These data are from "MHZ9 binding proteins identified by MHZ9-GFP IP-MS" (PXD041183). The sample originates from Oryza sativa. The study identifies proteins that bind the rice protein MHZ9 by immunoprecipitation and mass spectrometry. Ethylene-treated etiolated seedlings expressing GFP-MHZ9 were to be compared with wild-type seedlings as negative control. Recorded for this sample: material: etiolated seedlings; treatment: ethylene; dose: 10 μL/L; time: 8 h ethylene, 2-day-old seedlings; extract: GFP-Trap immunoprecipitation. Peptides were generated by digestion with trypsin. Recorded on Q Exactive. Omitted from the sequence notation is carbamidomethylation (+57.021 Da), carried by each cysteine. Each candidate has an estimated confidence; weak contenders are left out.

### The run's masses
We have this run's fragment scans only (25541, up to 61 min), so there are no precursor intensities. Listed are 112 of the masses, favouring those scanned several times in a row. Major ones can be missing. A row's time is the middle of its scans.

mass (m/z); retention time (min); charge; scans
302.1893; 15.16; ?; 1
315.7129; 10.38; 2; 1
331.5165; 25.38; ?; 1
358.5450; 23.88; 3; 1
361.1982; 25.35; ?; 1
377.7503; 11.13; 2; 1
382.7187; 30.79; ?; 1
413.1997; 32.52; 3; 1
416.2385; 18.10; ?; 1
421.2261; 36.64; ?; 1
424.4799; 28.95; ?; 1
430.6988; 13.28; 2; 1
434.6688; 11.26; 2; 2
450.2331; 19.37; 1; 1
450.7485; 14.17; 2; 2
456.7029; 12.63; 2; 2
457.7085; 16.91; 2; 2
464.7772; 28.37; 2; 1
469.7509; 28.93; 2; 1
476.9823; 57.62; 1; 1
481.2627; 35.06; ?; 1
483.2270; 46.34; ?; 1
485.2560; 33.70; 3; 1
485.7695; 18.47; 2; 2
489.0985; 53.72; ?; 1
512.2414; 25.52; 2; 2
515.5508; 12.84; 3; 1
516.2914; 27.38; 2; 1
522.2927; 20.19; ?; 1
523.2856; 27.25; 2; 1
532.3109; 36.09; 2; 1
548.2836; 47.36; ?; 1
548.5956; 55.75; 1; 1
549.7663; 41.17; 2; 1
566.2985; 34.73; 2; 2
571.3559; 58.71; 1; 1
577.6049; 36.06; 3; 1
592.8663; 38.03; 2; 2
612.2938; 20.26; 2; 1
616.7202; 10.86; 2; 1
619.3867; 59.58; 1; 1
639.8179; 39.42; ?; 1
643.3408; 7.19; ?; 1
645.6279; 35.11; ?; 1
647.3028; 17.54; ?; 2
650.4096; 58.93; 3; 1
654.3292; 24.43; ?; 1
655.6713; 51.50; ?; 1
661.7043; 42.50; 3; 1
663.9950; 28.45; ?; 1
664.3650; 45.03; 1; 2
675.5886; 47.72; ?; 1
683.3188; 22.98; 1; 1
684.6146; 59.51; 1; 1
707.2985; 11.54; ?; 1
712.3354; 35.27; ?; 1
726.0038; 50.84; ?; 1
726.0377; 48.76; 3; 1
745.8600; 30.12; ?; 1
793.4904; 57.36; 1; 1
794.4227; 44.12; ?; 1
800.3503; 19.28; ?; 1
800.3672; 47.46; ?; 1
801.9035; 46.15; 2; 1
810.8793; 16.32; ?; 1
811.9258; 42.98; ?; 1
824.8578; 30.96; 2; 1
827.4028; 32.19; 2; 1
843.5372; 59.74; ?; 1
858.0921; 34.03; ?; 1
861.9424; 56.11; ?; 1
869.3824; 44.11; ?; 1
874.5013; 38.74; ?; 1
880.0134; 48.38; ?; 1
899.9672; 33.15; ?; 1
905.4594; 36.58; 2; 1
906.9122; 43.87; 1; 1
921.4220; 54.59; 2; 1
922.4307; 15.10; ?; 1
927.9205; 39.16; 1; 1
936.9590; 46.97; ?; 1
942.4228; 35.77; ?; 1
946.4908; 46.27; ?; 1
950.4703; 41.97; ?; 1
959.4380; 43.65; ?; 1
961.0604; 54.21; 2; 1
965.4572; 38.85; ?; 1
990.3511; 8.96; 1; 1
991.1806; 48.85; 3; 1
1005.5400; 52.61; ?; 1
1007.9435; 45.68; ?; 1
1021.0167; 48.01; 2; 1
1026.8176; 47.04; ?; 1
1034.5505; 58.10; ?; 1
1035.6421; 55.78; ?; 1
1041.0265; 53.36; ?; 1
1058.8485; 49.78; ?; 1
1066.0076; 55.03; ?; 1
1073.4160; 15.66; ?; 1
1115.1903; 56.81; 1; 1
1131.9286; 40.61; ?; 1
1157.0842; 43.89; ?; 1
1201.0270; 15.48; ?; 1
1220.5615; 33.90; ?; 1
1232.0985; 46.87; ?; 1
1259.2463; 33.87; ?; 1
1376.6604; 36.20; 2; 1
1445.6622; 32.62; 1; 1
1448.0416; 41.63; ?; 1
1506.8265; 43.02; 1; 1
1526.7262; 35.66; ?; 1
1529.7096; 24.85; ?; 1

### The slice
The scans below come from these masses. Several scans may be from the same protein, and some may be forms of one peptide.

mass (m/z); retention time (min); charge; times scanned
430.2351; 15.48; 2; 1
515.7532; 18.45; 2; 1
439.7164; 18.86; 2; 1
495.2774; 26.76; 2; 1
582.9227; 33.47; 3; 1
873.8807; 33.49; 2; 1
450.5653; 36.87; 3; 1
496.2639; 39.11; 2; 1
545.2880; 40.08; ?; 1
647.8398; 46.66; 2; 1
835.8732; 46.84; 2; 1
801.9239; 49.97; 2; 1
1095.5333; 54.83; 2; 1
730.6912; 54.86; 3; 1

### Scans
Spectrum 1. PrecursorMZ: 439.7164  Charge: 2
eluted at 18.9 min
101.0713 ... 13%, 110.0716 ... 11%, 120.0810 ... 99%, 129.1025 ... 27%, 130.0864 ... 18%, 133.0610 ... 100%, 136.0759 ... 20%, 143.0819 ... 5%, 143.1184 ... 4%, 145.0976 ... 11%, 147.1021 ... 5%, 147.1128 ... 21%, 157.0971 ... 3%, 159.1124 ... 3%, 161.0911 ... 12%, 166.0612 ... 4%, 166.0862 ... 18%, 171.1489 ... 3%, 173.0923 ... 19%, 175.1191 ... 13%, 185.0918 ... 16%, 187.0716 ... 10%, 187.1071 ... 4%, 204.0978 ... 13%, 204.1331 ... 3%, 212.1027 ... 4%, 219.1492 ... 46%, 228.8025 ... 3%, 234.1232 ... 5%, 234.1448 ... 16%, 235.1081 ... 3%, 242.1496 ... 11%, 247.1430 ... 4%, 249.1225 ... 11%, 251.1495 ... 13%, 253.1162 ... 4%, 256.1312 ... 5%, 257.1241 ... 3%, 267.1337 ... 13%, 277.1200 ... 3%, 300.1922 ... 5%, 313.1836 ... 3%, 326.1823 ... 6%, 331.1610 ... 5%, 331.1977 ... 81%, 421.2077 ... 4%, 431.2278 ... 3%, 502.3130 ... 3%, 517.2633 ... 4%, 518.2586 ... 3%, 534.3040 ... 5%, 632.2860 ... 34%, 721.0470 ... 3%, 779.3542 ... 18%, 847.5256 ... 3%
Fragment ions: 147.1128 [y1 +K], 234.1448 [y2 +S], 331.1977 [y3 +P], 517.2633 [y5 +AD], 632.2860 [y6 +D], 779.3542 [y7 +F], 247.1430 [b2 +VF], 129.1025 [y1-H2O], 130.0864 [y1-NH3], 313.1836 [y3-H2O], 219.1492 [a2], 157.0971 [int. PS-CO], 185.0918 [int. PS], 187.0716 [int. DA], 120.0810 [immonium F]
Top hit: VFDADPSK (confidence 99%)

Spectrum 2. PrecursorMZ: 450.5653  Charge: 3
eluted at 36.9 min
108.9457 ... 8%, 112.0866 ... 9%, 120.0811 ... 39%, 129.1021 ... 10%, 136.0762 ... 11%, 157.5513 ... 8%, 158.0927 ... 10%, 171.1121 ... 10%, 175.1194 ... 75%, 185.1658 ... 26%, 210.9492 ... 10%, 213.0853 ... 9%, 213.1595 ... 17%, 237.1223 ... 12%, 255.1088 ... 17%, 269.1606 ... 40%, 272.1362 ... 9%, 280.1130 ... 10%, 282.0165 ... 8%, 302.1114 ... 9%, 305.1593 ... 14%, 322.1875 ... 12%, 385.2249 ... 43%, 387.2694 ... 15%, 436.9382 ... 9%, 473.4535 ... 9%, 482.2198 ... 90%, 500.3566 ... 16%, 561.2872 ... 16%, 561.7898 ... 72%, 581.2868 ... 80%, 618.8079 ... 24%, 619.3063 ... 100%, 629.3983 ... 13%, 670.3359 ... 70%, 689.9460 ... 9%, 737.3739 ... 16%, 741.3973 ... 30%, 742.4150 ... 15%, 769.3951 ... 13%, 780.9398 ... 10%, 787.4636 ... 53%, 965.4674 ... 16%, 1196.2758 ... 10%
Fragment ions: 175.1194 [y1 +R], 322.1875 [y2 +F], 482.2198 [y3 +C], 581.2868 [y4 +V], 737.3739 [y6 +GV], 965.4674 [y8 +PM], 561.2872 [y9++ +R], 618.8079 [y10++ +D], 385.2249 [b3 +IDR], 670.3359 [b6 +PMG], 769.3951 [b7 +V], 158.0927 [y1-NH3], 305.1593 [y2-NH3], 272.1362 [int. DR], 112.0866 [immonium R-NH3], 120.0811 [immonium F]
Top hit: IDRPMGVVCFR (confidence 99%)

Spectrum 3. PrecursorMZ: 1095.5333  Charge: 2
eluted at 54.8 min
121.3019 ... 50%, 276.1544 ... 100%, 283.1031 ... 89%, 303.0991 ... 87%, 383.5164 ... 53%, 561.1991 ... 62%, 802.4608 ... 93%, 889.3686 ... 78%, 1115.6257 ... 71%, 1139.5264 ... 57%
Fragment ions: 276.1544 [y2 +EK], 802.4608 [y7], 1115.6257 [y10 +AIE], 303.0991 [b2 +[Acetyl]-ME], 561.1991 [b5 +GNS], 889.3686 [b8 +TNL]
Top hit: [Acetyl]-MEGNSTNLDAAIESLLNVEK (confidence 90%)

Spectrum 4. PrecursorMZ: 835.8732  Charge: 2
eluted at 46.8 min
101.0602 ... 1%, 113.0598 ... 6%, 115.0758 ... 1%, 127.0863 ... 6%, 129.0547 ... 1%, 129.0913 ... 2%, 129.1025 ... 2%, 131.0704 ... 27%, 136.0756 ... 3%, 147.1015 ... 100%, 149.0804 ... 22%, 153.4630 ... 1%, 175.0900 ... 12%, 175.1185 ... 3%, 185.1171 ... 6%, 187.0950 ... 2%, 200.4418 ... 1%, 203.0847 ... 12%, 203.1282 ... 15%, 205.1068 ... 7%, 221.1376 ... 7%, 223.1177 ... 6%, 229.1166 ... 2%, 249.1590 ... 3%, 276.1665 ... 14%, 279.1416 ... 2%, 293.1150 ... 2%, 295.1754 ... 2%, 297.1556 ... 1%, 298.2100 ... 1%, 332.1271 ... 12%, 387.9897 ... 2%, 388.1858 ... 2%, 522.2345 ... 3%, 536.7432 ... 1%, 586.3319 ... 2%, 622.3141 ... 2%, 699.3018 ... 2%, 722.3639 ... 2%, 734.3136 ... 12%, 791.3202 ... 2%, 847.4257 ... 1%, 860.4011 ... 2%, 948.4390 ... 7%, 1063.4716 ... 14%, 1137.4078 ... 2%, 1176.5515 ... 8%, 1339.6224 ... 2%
Fragment ions: 175.1185 [y1 +R], 276.1665 [y2 +T], 522.2345 [y4 +MD], 734.3136 [y6 +PD], 948.4390 [y8 +LT], 1063.4716 [y9 +D], 1176.5515 [y10 +I], 1339.6224 [y11 +Y], 203.0847 [b2 +AM], 332.1271 [b3 +E], 175.0900 [a2], 136.0756 [immonium Y]
Top hit: AMEYIDLTPDMDTR (confidence 99%)

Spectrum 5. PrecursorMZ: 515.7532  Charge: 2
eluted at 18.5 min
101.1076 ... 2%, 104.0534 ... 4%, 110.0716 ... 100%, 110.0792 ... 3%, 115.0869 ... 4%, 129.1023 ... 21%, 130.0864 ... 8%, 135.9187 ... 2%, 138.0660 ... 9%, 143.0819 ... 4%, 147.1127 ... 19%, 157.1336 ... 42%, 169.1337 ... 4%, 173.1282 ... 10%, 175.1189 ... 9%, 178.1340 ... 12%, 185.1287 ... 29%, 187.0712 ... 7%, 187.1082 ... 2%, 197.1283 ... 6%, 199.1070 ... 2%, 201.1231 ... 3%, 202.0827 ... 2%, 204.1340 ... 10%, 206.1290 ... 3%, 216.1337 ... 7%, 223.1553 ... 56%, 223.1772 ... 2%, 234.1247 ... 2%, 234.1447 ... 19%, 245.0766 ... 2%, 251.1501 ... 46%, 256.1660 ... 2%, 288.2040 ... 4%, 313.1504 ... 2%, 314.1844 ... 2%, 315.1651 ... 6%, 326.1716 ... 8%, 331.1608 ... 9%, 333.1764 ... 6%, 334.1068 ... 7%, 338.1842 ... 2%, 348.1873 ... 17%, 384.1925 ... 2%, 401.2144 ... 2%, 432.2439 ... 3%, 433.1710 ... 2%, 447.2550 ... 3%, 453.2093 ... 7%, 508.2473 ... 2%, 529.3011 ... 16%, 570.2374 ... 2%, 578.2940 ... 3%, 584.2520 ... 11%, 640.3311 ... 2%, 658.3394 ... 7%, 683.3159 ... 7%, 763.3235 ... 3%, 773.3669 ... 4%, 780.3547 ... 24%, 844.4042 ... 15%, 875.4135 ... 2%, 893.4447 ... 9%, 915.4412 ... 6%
Fragment ions: 147.1127 [y1 +K], 234.1447 [y2 +S], 348.1873 [y3 +N], 447.2550 [y4 +V], 578.2940 [y5 +M], 780.3547 [y7 +SD], 893.4447 [y8 +L], 251.1501 [b2 +HL], 338.1842 [b3 +S], 453.2093 [b4 +D], 584.2520 [b5 +M], 683.3159 [b6 +V], 129.1023 [y1-H2O], 130.0864 [y1-NH3], 216.1337 [y2-H2O], 331.1608 [y3-NH3], 763.3235 [y7-NH3], 223.1553 [a2], 173.1282 [int. LS-CO], 201.1231 [int. LS], 202.0827 [int. NS], 334.1068 [int. SDM], 101.1076 [immonium K], 104.0534 [immonium M], 110.0716 [immonium H]
Top hit: HLSDMVNSK (confidence 99%)

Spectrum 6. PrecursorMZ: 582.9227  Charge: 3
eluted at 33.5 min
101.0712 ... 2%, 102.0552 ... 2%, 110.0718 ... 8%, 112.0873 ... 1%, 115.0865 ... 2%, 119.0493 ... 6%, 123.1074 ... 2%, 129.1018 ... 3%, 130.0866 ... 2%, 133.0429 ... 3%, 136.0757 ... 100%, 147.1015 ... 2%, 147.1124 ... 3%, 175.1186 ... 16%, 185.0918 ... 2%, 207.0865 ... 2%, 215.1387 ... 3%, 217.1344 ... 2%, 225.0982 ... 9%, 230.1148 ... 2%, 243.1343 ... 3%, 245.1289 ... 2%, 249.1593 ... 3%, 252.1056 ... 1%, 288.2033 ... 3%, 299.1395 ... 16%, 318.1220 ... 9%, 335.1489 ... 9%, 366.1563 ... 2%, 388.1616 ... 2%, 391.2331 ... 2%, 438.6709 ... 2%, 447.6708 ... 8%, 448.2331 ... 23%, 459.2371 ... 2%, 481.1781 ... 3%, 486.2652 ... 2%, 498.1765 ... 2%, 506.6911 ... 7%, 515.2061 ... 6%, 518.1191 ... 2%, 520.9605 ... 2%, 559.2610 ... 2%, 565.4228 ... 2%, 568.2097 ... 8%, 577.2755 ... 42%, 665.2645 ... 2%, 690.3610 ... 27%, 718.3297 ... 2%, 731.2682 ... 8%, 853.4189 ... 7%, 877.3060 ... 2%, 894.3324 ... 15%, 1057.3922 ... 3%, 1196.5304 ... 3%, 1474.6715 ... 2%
Fragment ions: 175.1186 [y1 +R], 335.1489 [y2 +C], 448.2331 [y3 +I], 577.2755 [y4 +E], 690.3610 [y5 +L], 853.4189 [y6 +Y], 1196.5304 [y9 +NND], 665.2645 [b5], 894.3324 [b7 +ND], 447.6708 [b7++], 1057.3922 [b8 +Y], 318.1220 [y2-NH3], 559.2610 [y4-H2O], 877.3060 [b7-NH3], 438.6709 [b7-H2O++], 299.1395 [a2], 207.0865 [int. SH-H2O], 215.1387 [int. LE-CO], 225.0982 [int. SH], 243.1343 [int. LE], 388.1616 [int. YSH], 481.1781 [int. HNND], 102.0552 [immonium E], 110.0718 [immonium H], 112.0873 [immonium R-NH3], 133.0429 [immonium C(cam)], 136.0757 [immonium Y]
Top hit: YYSHNNDYLEICR (confidence 99%)

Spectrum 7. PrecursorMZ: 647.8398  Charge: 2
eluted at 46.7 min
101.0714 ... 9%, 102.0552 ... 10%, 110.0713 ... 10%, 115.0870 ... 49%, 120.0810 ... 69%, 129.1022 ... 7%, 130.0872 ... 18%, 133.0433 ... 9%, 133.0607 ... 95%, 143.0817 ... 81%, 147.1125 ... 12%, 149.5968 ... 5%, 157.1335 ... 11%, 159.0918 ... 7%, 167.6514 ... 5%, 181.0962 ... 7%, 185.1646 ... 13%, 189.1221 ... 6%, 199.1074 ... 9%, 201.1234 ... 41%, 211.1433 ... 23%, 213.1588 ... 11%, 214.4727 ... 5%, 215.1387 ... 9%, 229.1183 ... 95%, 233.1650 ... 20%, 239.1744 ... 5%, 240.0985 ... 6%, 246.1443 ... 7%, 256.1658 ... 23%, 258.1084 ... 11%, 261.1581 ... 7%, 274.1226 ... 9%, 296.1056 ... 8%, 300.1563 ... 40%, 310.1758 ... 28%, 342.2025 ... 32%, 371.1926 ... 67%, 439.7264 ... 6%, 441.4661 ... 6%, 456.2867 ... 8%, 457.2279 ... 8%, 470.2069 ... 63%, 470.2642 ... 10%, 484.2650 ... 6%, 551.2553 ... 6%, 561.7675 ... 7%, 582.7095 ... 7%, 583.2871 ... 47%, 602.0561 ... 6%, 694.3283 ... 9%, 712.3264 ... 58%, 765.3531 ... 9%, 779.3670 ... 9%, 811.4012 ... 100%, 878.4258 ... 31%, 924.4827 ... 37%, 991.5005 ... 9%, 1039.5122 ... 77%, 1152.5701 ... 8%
Fragment ions: 147.1125 [y1 +K], 310.1758 [y2 +Y], 470.2069 [y3 +C], 583.2871 [y4 +L], 712.3264 [y5 +E], 811.4012 [y6 +V], 924.4827 [y7 +I], 1039.5122 [y8 +D], 143.0817 [b2 +AA], 256.1658 [b3 +I], 371.1926 [b4 +D], 129.1022 [y1-H2O], 130.0872 [y1-NH3], 694.3283 [y5-H2O], 115.0870 [a2], 185.1646 [int. IV-CO], 201.1234 [int. ID-CO], 213.1588 [int. IV], 229.1183 [int. ID], 274.1226 [int. LC], 300.1563 [int. AID], 342.2025 [int. IDI], 457.2279 [int. DIVE], 102.0552 [immonium E], 133.0433 [immonium C(cam)]
Top hit: AAIDIVELCYK (confidence 99%)

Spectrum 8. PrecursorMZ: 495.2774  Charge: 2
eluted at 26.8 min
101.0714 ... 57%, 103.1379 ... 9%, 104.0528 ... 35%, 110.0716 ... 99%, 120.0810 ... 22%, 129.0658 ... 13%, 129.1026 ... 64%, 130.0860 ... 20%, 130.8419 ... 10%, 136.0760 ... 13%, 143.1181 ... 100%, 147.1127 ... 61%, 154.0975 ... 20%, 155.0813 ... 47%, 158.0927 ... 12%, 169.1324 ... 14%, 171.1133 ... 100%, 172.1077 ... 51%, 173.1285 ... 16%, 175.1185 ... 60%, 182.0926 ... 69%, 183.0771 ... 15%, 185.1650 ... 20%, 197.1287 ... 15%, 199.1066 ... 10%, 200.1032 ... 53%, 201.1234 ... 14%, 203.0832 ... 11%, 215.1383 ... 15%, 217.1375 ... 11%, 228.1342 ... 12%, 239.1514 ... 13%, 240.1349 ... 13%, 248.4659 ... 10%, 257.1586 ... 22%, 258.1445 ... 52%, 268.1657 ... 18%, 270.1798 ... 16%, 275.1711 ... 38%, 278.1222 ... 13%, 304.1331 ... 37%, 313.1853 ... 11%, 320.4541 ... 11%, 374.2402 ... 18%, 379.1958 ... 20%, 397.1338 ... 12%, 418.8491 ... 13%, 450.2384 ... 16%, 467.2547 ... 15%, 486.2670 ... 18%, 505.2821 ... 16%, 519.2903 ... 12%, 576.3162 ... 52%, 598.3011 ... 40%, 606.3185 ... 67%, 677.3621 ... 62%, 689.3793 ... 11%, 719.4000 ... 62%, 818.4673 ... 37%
Fragment ions: 147.1127 [y1 +K], 275.1711 [y2 +Q], 374.2402 [y3 +V], 505.2821 [y4 +M], 576.3162 [y5 +A], 677.3621 [y6 +T], 200.1032 [b2 +QA], 313.1853 [b3 +I], 129.1026 [y1-H2O], 130.0860 [y1-NH3], 257.1586 [y2-H2O], 258.1445 [y2-NH3], 182.0926 [b2-H2O], 183.0771 [b2-NH3], 467.2547 [b5-H2O], 598.3011 [b6-H2O], 101.0714 [a1], 172.1077 [a2], 486.2670 [precursor-H2O++], 304.1331 [int. TAM], 104.0528 [immonium M]
Top hit: QAITAMVQK (confidence 99%)

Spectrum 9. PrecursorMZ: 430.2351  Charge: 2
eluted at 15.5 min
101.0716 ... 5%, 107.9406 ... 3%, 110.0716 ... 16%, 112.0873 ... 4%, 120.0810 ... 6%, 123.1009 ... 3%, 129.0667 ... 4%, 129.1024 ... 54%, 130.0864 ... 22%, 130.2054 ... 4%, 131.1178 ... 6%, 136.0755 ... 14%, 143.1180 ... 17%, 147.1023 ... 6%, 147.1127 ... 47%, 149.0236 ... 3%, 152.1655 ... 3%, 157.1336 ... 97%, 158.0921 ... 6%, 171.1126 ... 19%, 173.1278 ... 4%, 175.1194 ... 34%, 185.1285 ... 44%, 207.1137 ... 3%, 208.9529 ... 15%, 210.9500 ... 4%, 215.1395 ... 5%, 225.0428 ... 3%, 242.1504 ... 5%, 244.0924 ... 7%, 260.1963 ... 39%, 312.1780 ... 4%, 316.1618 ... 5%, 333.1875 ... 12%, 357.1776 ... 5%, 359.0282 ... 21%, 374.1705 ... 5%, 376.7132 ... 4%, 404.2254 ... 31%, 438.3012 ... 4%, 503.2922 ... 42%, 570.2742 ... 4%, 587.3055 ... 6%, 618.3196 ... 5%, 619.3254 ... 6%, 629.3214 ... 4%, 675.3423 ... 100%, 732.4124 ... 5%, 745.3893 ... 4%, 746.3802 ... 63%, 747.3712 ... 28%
Fragment ions: 175.1194 [y1 +R], 333.1875 [y3 +GT], 404.2254 [y4 +A], 503.2922 [y5 +V], 618.3196 [y6 +D], 675.3423 [y7 +G], 746.3802 [y8 +A], 185.1285 [b2 +LA], 242.1504 [b3 +G], 357.1776 [b4 +D], 158.0921 [y1-NH3], 316.1618 [y3-NH3], 157.1336 [a2], 101.0716 [int. AG-CO], 129.0667 [int. AG], 143.1180 [int. VA-CO], 171.1126 [int. VA], 244.0924 [int. AGD], 112.0873 [immonium R-NH3]
Top hit: LAGDVAGTR (confidence 99%)

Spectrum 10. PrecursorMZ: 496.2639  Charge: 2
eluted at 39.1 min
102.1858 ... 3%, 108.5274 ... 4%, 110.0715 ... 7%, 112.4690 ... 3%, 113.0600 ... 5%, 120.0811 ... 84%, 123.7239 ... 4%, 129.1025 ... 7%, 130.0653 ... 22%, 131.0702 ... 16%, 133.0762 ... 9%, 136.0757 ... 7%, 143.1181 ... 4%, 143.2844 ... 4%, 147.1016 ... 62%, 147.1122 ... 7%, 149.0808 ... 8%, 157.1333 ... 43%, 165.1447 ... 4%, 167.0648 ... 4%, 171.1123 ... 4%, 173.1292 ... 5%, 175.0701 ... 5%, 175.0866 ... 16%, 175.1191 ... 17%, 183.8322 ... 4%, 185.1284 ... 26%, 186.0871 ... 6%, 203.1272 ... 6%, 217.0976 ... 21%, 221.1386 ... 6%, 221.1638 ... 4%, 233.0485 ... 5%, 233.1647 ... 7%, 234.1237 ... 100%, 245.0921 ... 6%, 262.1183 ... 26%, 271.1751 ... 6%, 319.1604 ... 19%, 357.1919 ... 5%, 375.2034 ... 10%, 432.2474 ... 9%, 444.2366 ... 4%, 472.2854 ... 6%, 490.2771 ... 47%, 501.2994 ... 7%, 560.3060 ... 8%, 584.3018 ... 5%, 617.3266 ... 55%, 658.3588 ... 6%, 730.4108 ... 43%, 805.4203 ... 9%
Fragment ions: 147.1122 [y1 +K], 319.1604 [y3 +GD], 432.2474 [y4 +L], 560.3060 [y6 +GA], 617.3266 [y7 +G], 730.4108 [y8 +L], 262.1183 [b2 +NF], 375.2034 [b3 +L], 129.1025 [y1-H2O], 245.0921 [b2-NH3], 357.1919 [b3-H2O], 234.1237 [a2], 143.1181 [int. LG-CO], 157.1333 [int. AL-CO], 171.1123 [int. LG], 185.1284 [int. AL], 186.0871 [int. GGA], 120.0811 [immonium F]
Top hit: NFLGGALGDK (confidence 99%)

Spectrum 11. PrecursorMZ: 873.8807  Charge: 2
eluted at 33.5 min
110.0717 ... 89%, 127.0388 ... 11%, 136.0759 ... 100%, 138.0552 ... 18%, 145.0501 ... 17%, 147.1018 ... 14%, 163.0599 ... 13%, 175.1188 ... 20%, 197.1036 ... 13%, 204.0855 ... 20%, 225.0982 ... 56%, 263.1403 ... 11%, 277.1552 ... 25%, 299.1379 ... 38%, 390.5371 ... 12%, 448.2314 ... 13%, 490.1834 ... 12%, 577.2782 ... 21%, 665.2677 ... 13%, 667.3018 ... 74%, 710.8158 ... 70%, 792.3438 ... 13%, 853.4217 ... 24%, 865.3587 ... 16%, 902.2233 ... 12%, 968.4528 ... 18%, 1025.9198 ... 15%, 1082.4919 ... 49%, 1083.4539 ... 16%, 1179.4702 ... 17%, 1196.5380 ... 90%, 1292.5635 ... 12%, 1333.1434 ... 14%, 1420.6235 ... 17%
Same neutral mass as scan 6, in a different charge state and at about the same time. Recurring here: that scan's b5, y1, y3, y4, y6 and y9.
Fragment ions: 175.1188 [y1 +R], 448.2314 [y3 +IC], 577.2782 [y4 +E], 853.4217 [y6 +YL], 968.4528 [y7 +D], 1082.4919 [y8 +N], 1196.5380 [y9 +N], 667.3018 [y10++ +H], 1420.6235 [y11 +S], 710.8158 [y11++], 792.3438 [y12++ +Y], 665.2677 [b5], 299.1379 [a2], 865.3587 [precursor-NH3++], 197.1036 [int. SH-CO], 225.0982 [int. SH], 277.1552 [int. YL], 110.0717 [immonium H], 136.0759 [immonium Y]
Top hit: YYSHNNDYLEICR (confidence 99%)

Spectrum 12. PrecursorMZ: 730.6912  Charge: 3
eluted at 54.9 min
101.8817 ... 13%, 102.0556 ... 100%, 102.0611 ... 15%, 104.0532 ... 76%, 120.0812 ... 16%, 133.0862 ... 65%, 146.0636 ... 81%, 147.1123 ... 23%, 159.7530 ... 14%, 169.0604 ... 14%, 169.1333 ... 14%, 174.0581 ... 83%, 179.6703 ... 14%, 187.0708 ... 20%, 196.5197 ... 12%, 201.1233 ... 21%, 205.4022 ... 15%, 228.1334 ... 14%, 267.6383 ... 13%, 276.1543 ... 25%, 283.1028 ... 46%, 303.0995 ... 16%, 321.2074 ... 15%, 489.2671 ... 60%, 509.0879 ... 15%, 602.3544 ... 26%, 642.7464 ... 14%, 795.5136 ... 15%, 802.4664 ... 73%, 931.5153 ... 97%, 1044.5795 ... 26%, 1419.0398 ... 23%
Same neutral mass as scan 3, in a different charge state and at about the same time. Shared peaks include that scan's b2, y2 and y7.
Fragment ions: 147.1123 [y1 +K], 276.1543 [y2 +E], 489.2671 [y4 +NV], 602.3544 [y5 +L], 802.4664 [y7 +SL], 931.5153 [y8 +E], 1044.5795 [y9 +I], 174.0581 [b1 +[Acetyl]-M], 303.0995 [b2 +E], 146.0636 [a1], 169.0604 [int. EG-H2O], 187.0708 [int. EG], 201.1233 [int. SL], 228.1334 [int. NL], 102.0556 [immonium E], 104.0532 [immonium M]
Top hit: [Acetyl]-MEGNSTNLDAAIESLLNVEK (confidence 90%)

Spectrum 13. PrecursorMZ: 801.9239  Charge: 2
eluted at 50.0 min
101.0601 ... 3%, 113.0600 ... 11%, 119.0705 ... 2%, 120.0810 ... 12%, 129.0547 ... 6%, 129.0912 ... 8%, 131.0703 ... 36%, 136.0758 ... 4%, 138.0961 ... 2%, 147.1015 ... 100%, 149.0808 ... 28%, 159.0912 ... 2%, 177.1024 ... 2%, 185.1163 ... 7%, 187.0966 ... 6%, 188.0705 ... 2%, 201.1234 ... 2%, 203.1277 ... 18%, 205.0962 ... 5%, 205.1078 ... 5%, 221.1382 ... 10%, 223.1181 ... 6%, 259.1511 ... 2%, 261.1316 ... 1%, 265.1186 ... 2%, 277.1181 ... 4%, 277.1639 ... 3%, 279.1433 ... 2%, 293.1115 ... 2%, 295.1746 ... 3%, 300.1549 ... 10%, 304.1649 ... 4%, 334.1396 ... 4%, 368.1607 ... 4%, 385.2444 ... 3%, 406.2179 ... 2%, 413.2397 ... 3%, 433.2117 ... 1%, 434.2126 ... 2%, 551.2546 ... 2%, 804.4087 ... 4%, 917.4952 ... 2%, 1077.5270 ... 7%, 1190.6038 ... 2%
Fragment ions: 804.4087 [y7], 917.4952 [y8 +L], 1077.5270 [y9 +C], 1190.6038 [y10 +L], 300.1549 [b3 +LAD], 413.2397 [b4 +L], 385.2444 [a4]
Top hit: LADLLCLSLQEAEK (confidence 90%)

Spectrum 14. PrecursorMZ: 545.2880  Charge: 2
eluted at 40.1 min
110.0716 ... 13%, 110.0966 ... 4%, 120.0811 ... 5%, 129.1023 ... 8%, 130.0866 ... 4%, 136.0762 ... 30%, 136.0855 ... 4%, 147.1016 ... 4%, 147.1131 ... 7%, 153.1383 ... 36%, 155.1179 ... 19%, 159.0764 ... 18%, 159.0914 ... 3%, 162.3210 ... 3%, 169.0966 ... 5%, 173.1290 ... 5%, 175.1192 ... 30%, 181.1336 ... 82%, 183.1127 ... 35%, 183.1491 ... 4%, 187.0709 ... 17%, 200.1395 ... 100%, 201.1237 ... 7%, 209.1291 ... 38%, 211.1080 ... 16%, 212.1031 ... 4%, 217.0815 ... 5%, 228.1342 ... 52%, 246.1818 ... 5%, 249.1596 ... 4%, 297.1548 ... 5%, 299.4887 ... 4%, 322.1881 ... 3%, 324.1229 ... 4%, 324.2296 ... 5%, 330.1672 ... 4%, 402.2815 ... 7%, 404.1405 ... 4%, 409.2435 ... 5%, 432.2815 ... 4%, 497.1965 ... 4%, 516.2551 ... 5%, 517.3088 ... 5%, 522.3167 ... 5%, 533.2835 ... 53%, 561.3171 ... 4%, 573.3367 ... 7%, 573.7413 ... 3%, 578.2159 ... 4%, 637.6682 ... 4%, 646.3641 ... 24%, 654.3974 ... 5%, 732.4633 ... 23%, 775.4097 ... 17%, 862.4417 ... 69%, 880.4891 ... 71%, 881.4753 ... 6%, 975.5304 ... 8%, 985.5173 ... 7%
Fragment ions: 175.1192 [y1 +R], 322.1881 [y2 +F], 533.2835 [y4 +PN], 646.3641 [y5 +I], 775.4097 [y6 +E], 862.4417 [y7 +S], 975.5304 [y8 +L], 228.1342 [b2 +NL], 516.2551 [y4-NH3], 211.1080 [b2-NH3], 297.1548 [b3-H2O], 200.1395 [a2], 173.1290 [int. LS-CO], 183.1127 [int. LS-H2O], 201.1237 [int. LS], 212.1031 [int. PN], 217.0815 [int. SE], 330.1672 [int. LSE], 120.0811 [immonium F]
Top hit: NLSEIPNFR (confidence 99%)

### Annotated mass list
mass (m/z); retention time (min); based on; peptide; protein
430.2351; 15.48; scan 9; LAGDVAGTR; Os03g0851300 protein (A0A0P0W5I1)
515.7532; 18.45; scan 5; HLSDMVNSK; Os03g0851300 protein (A0A0P0W5I1)
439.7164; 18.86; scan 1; VFDADPSK; Os03g0851300 protein (A0A0P0W5I1)
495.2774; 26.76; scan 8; QAITAMVQK; Os03g0851300 protein (A0A0P0W5I1)
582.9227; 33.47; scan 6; YYSHNNDYLEICR; Os03g0851300 protein (A0A0P0W5I1)
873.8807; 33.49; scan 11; YYSHNNDYLEICR; Os03g0851300 protein (A0A0P0W5I1)
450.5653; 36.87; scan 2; IDRPMGVVCFR; Os03g0851300 protein (A0A0P0W5I1)
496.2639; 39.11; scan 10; NFLGGALGDK; Os03g0851300 protein (A0A0P0W5I1)
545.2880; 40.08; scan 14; NLSEIPNFR; Os03g0851300 protein (A0A0P0W5I1)
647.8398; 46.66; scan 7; AAIDIVELCYK; Os03g0851300 protein (A0A0P0W5I1)
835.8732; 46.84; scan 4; AMEYIDLTPDMDTR; Os03g0851300 protein (A0A0P0W5I1)
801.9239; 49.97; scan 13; LADLLCLSLQEAEK; Os03g0851300 protein (A0A0P0W5I1)
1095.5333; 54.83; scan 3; [Acetyl]-MEGNSTNLDAAIESLLNVEK; Os03g0851300 protein (A0A0P0W5I1)
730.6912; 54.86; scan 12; [Acetyl]-MEGNSTNLDAAIESLLNVEK; Os03g0851300 protein (A0A0P0W5I1)

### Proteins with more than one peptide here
- Scans 1, 2, 3, 4, 5, 6, 7, 8, 9, 10, 11, 12, 13 and 14: 12 peptides of Os03g0851300 protein (Os03g0851300, A0A0P0W5I1). These scans cover residues 1-20, 24-32, 34-44, 67-89, 181-188, 224-236, 286-294, 324-333, 362-384 and 390-400 of its 443 residues.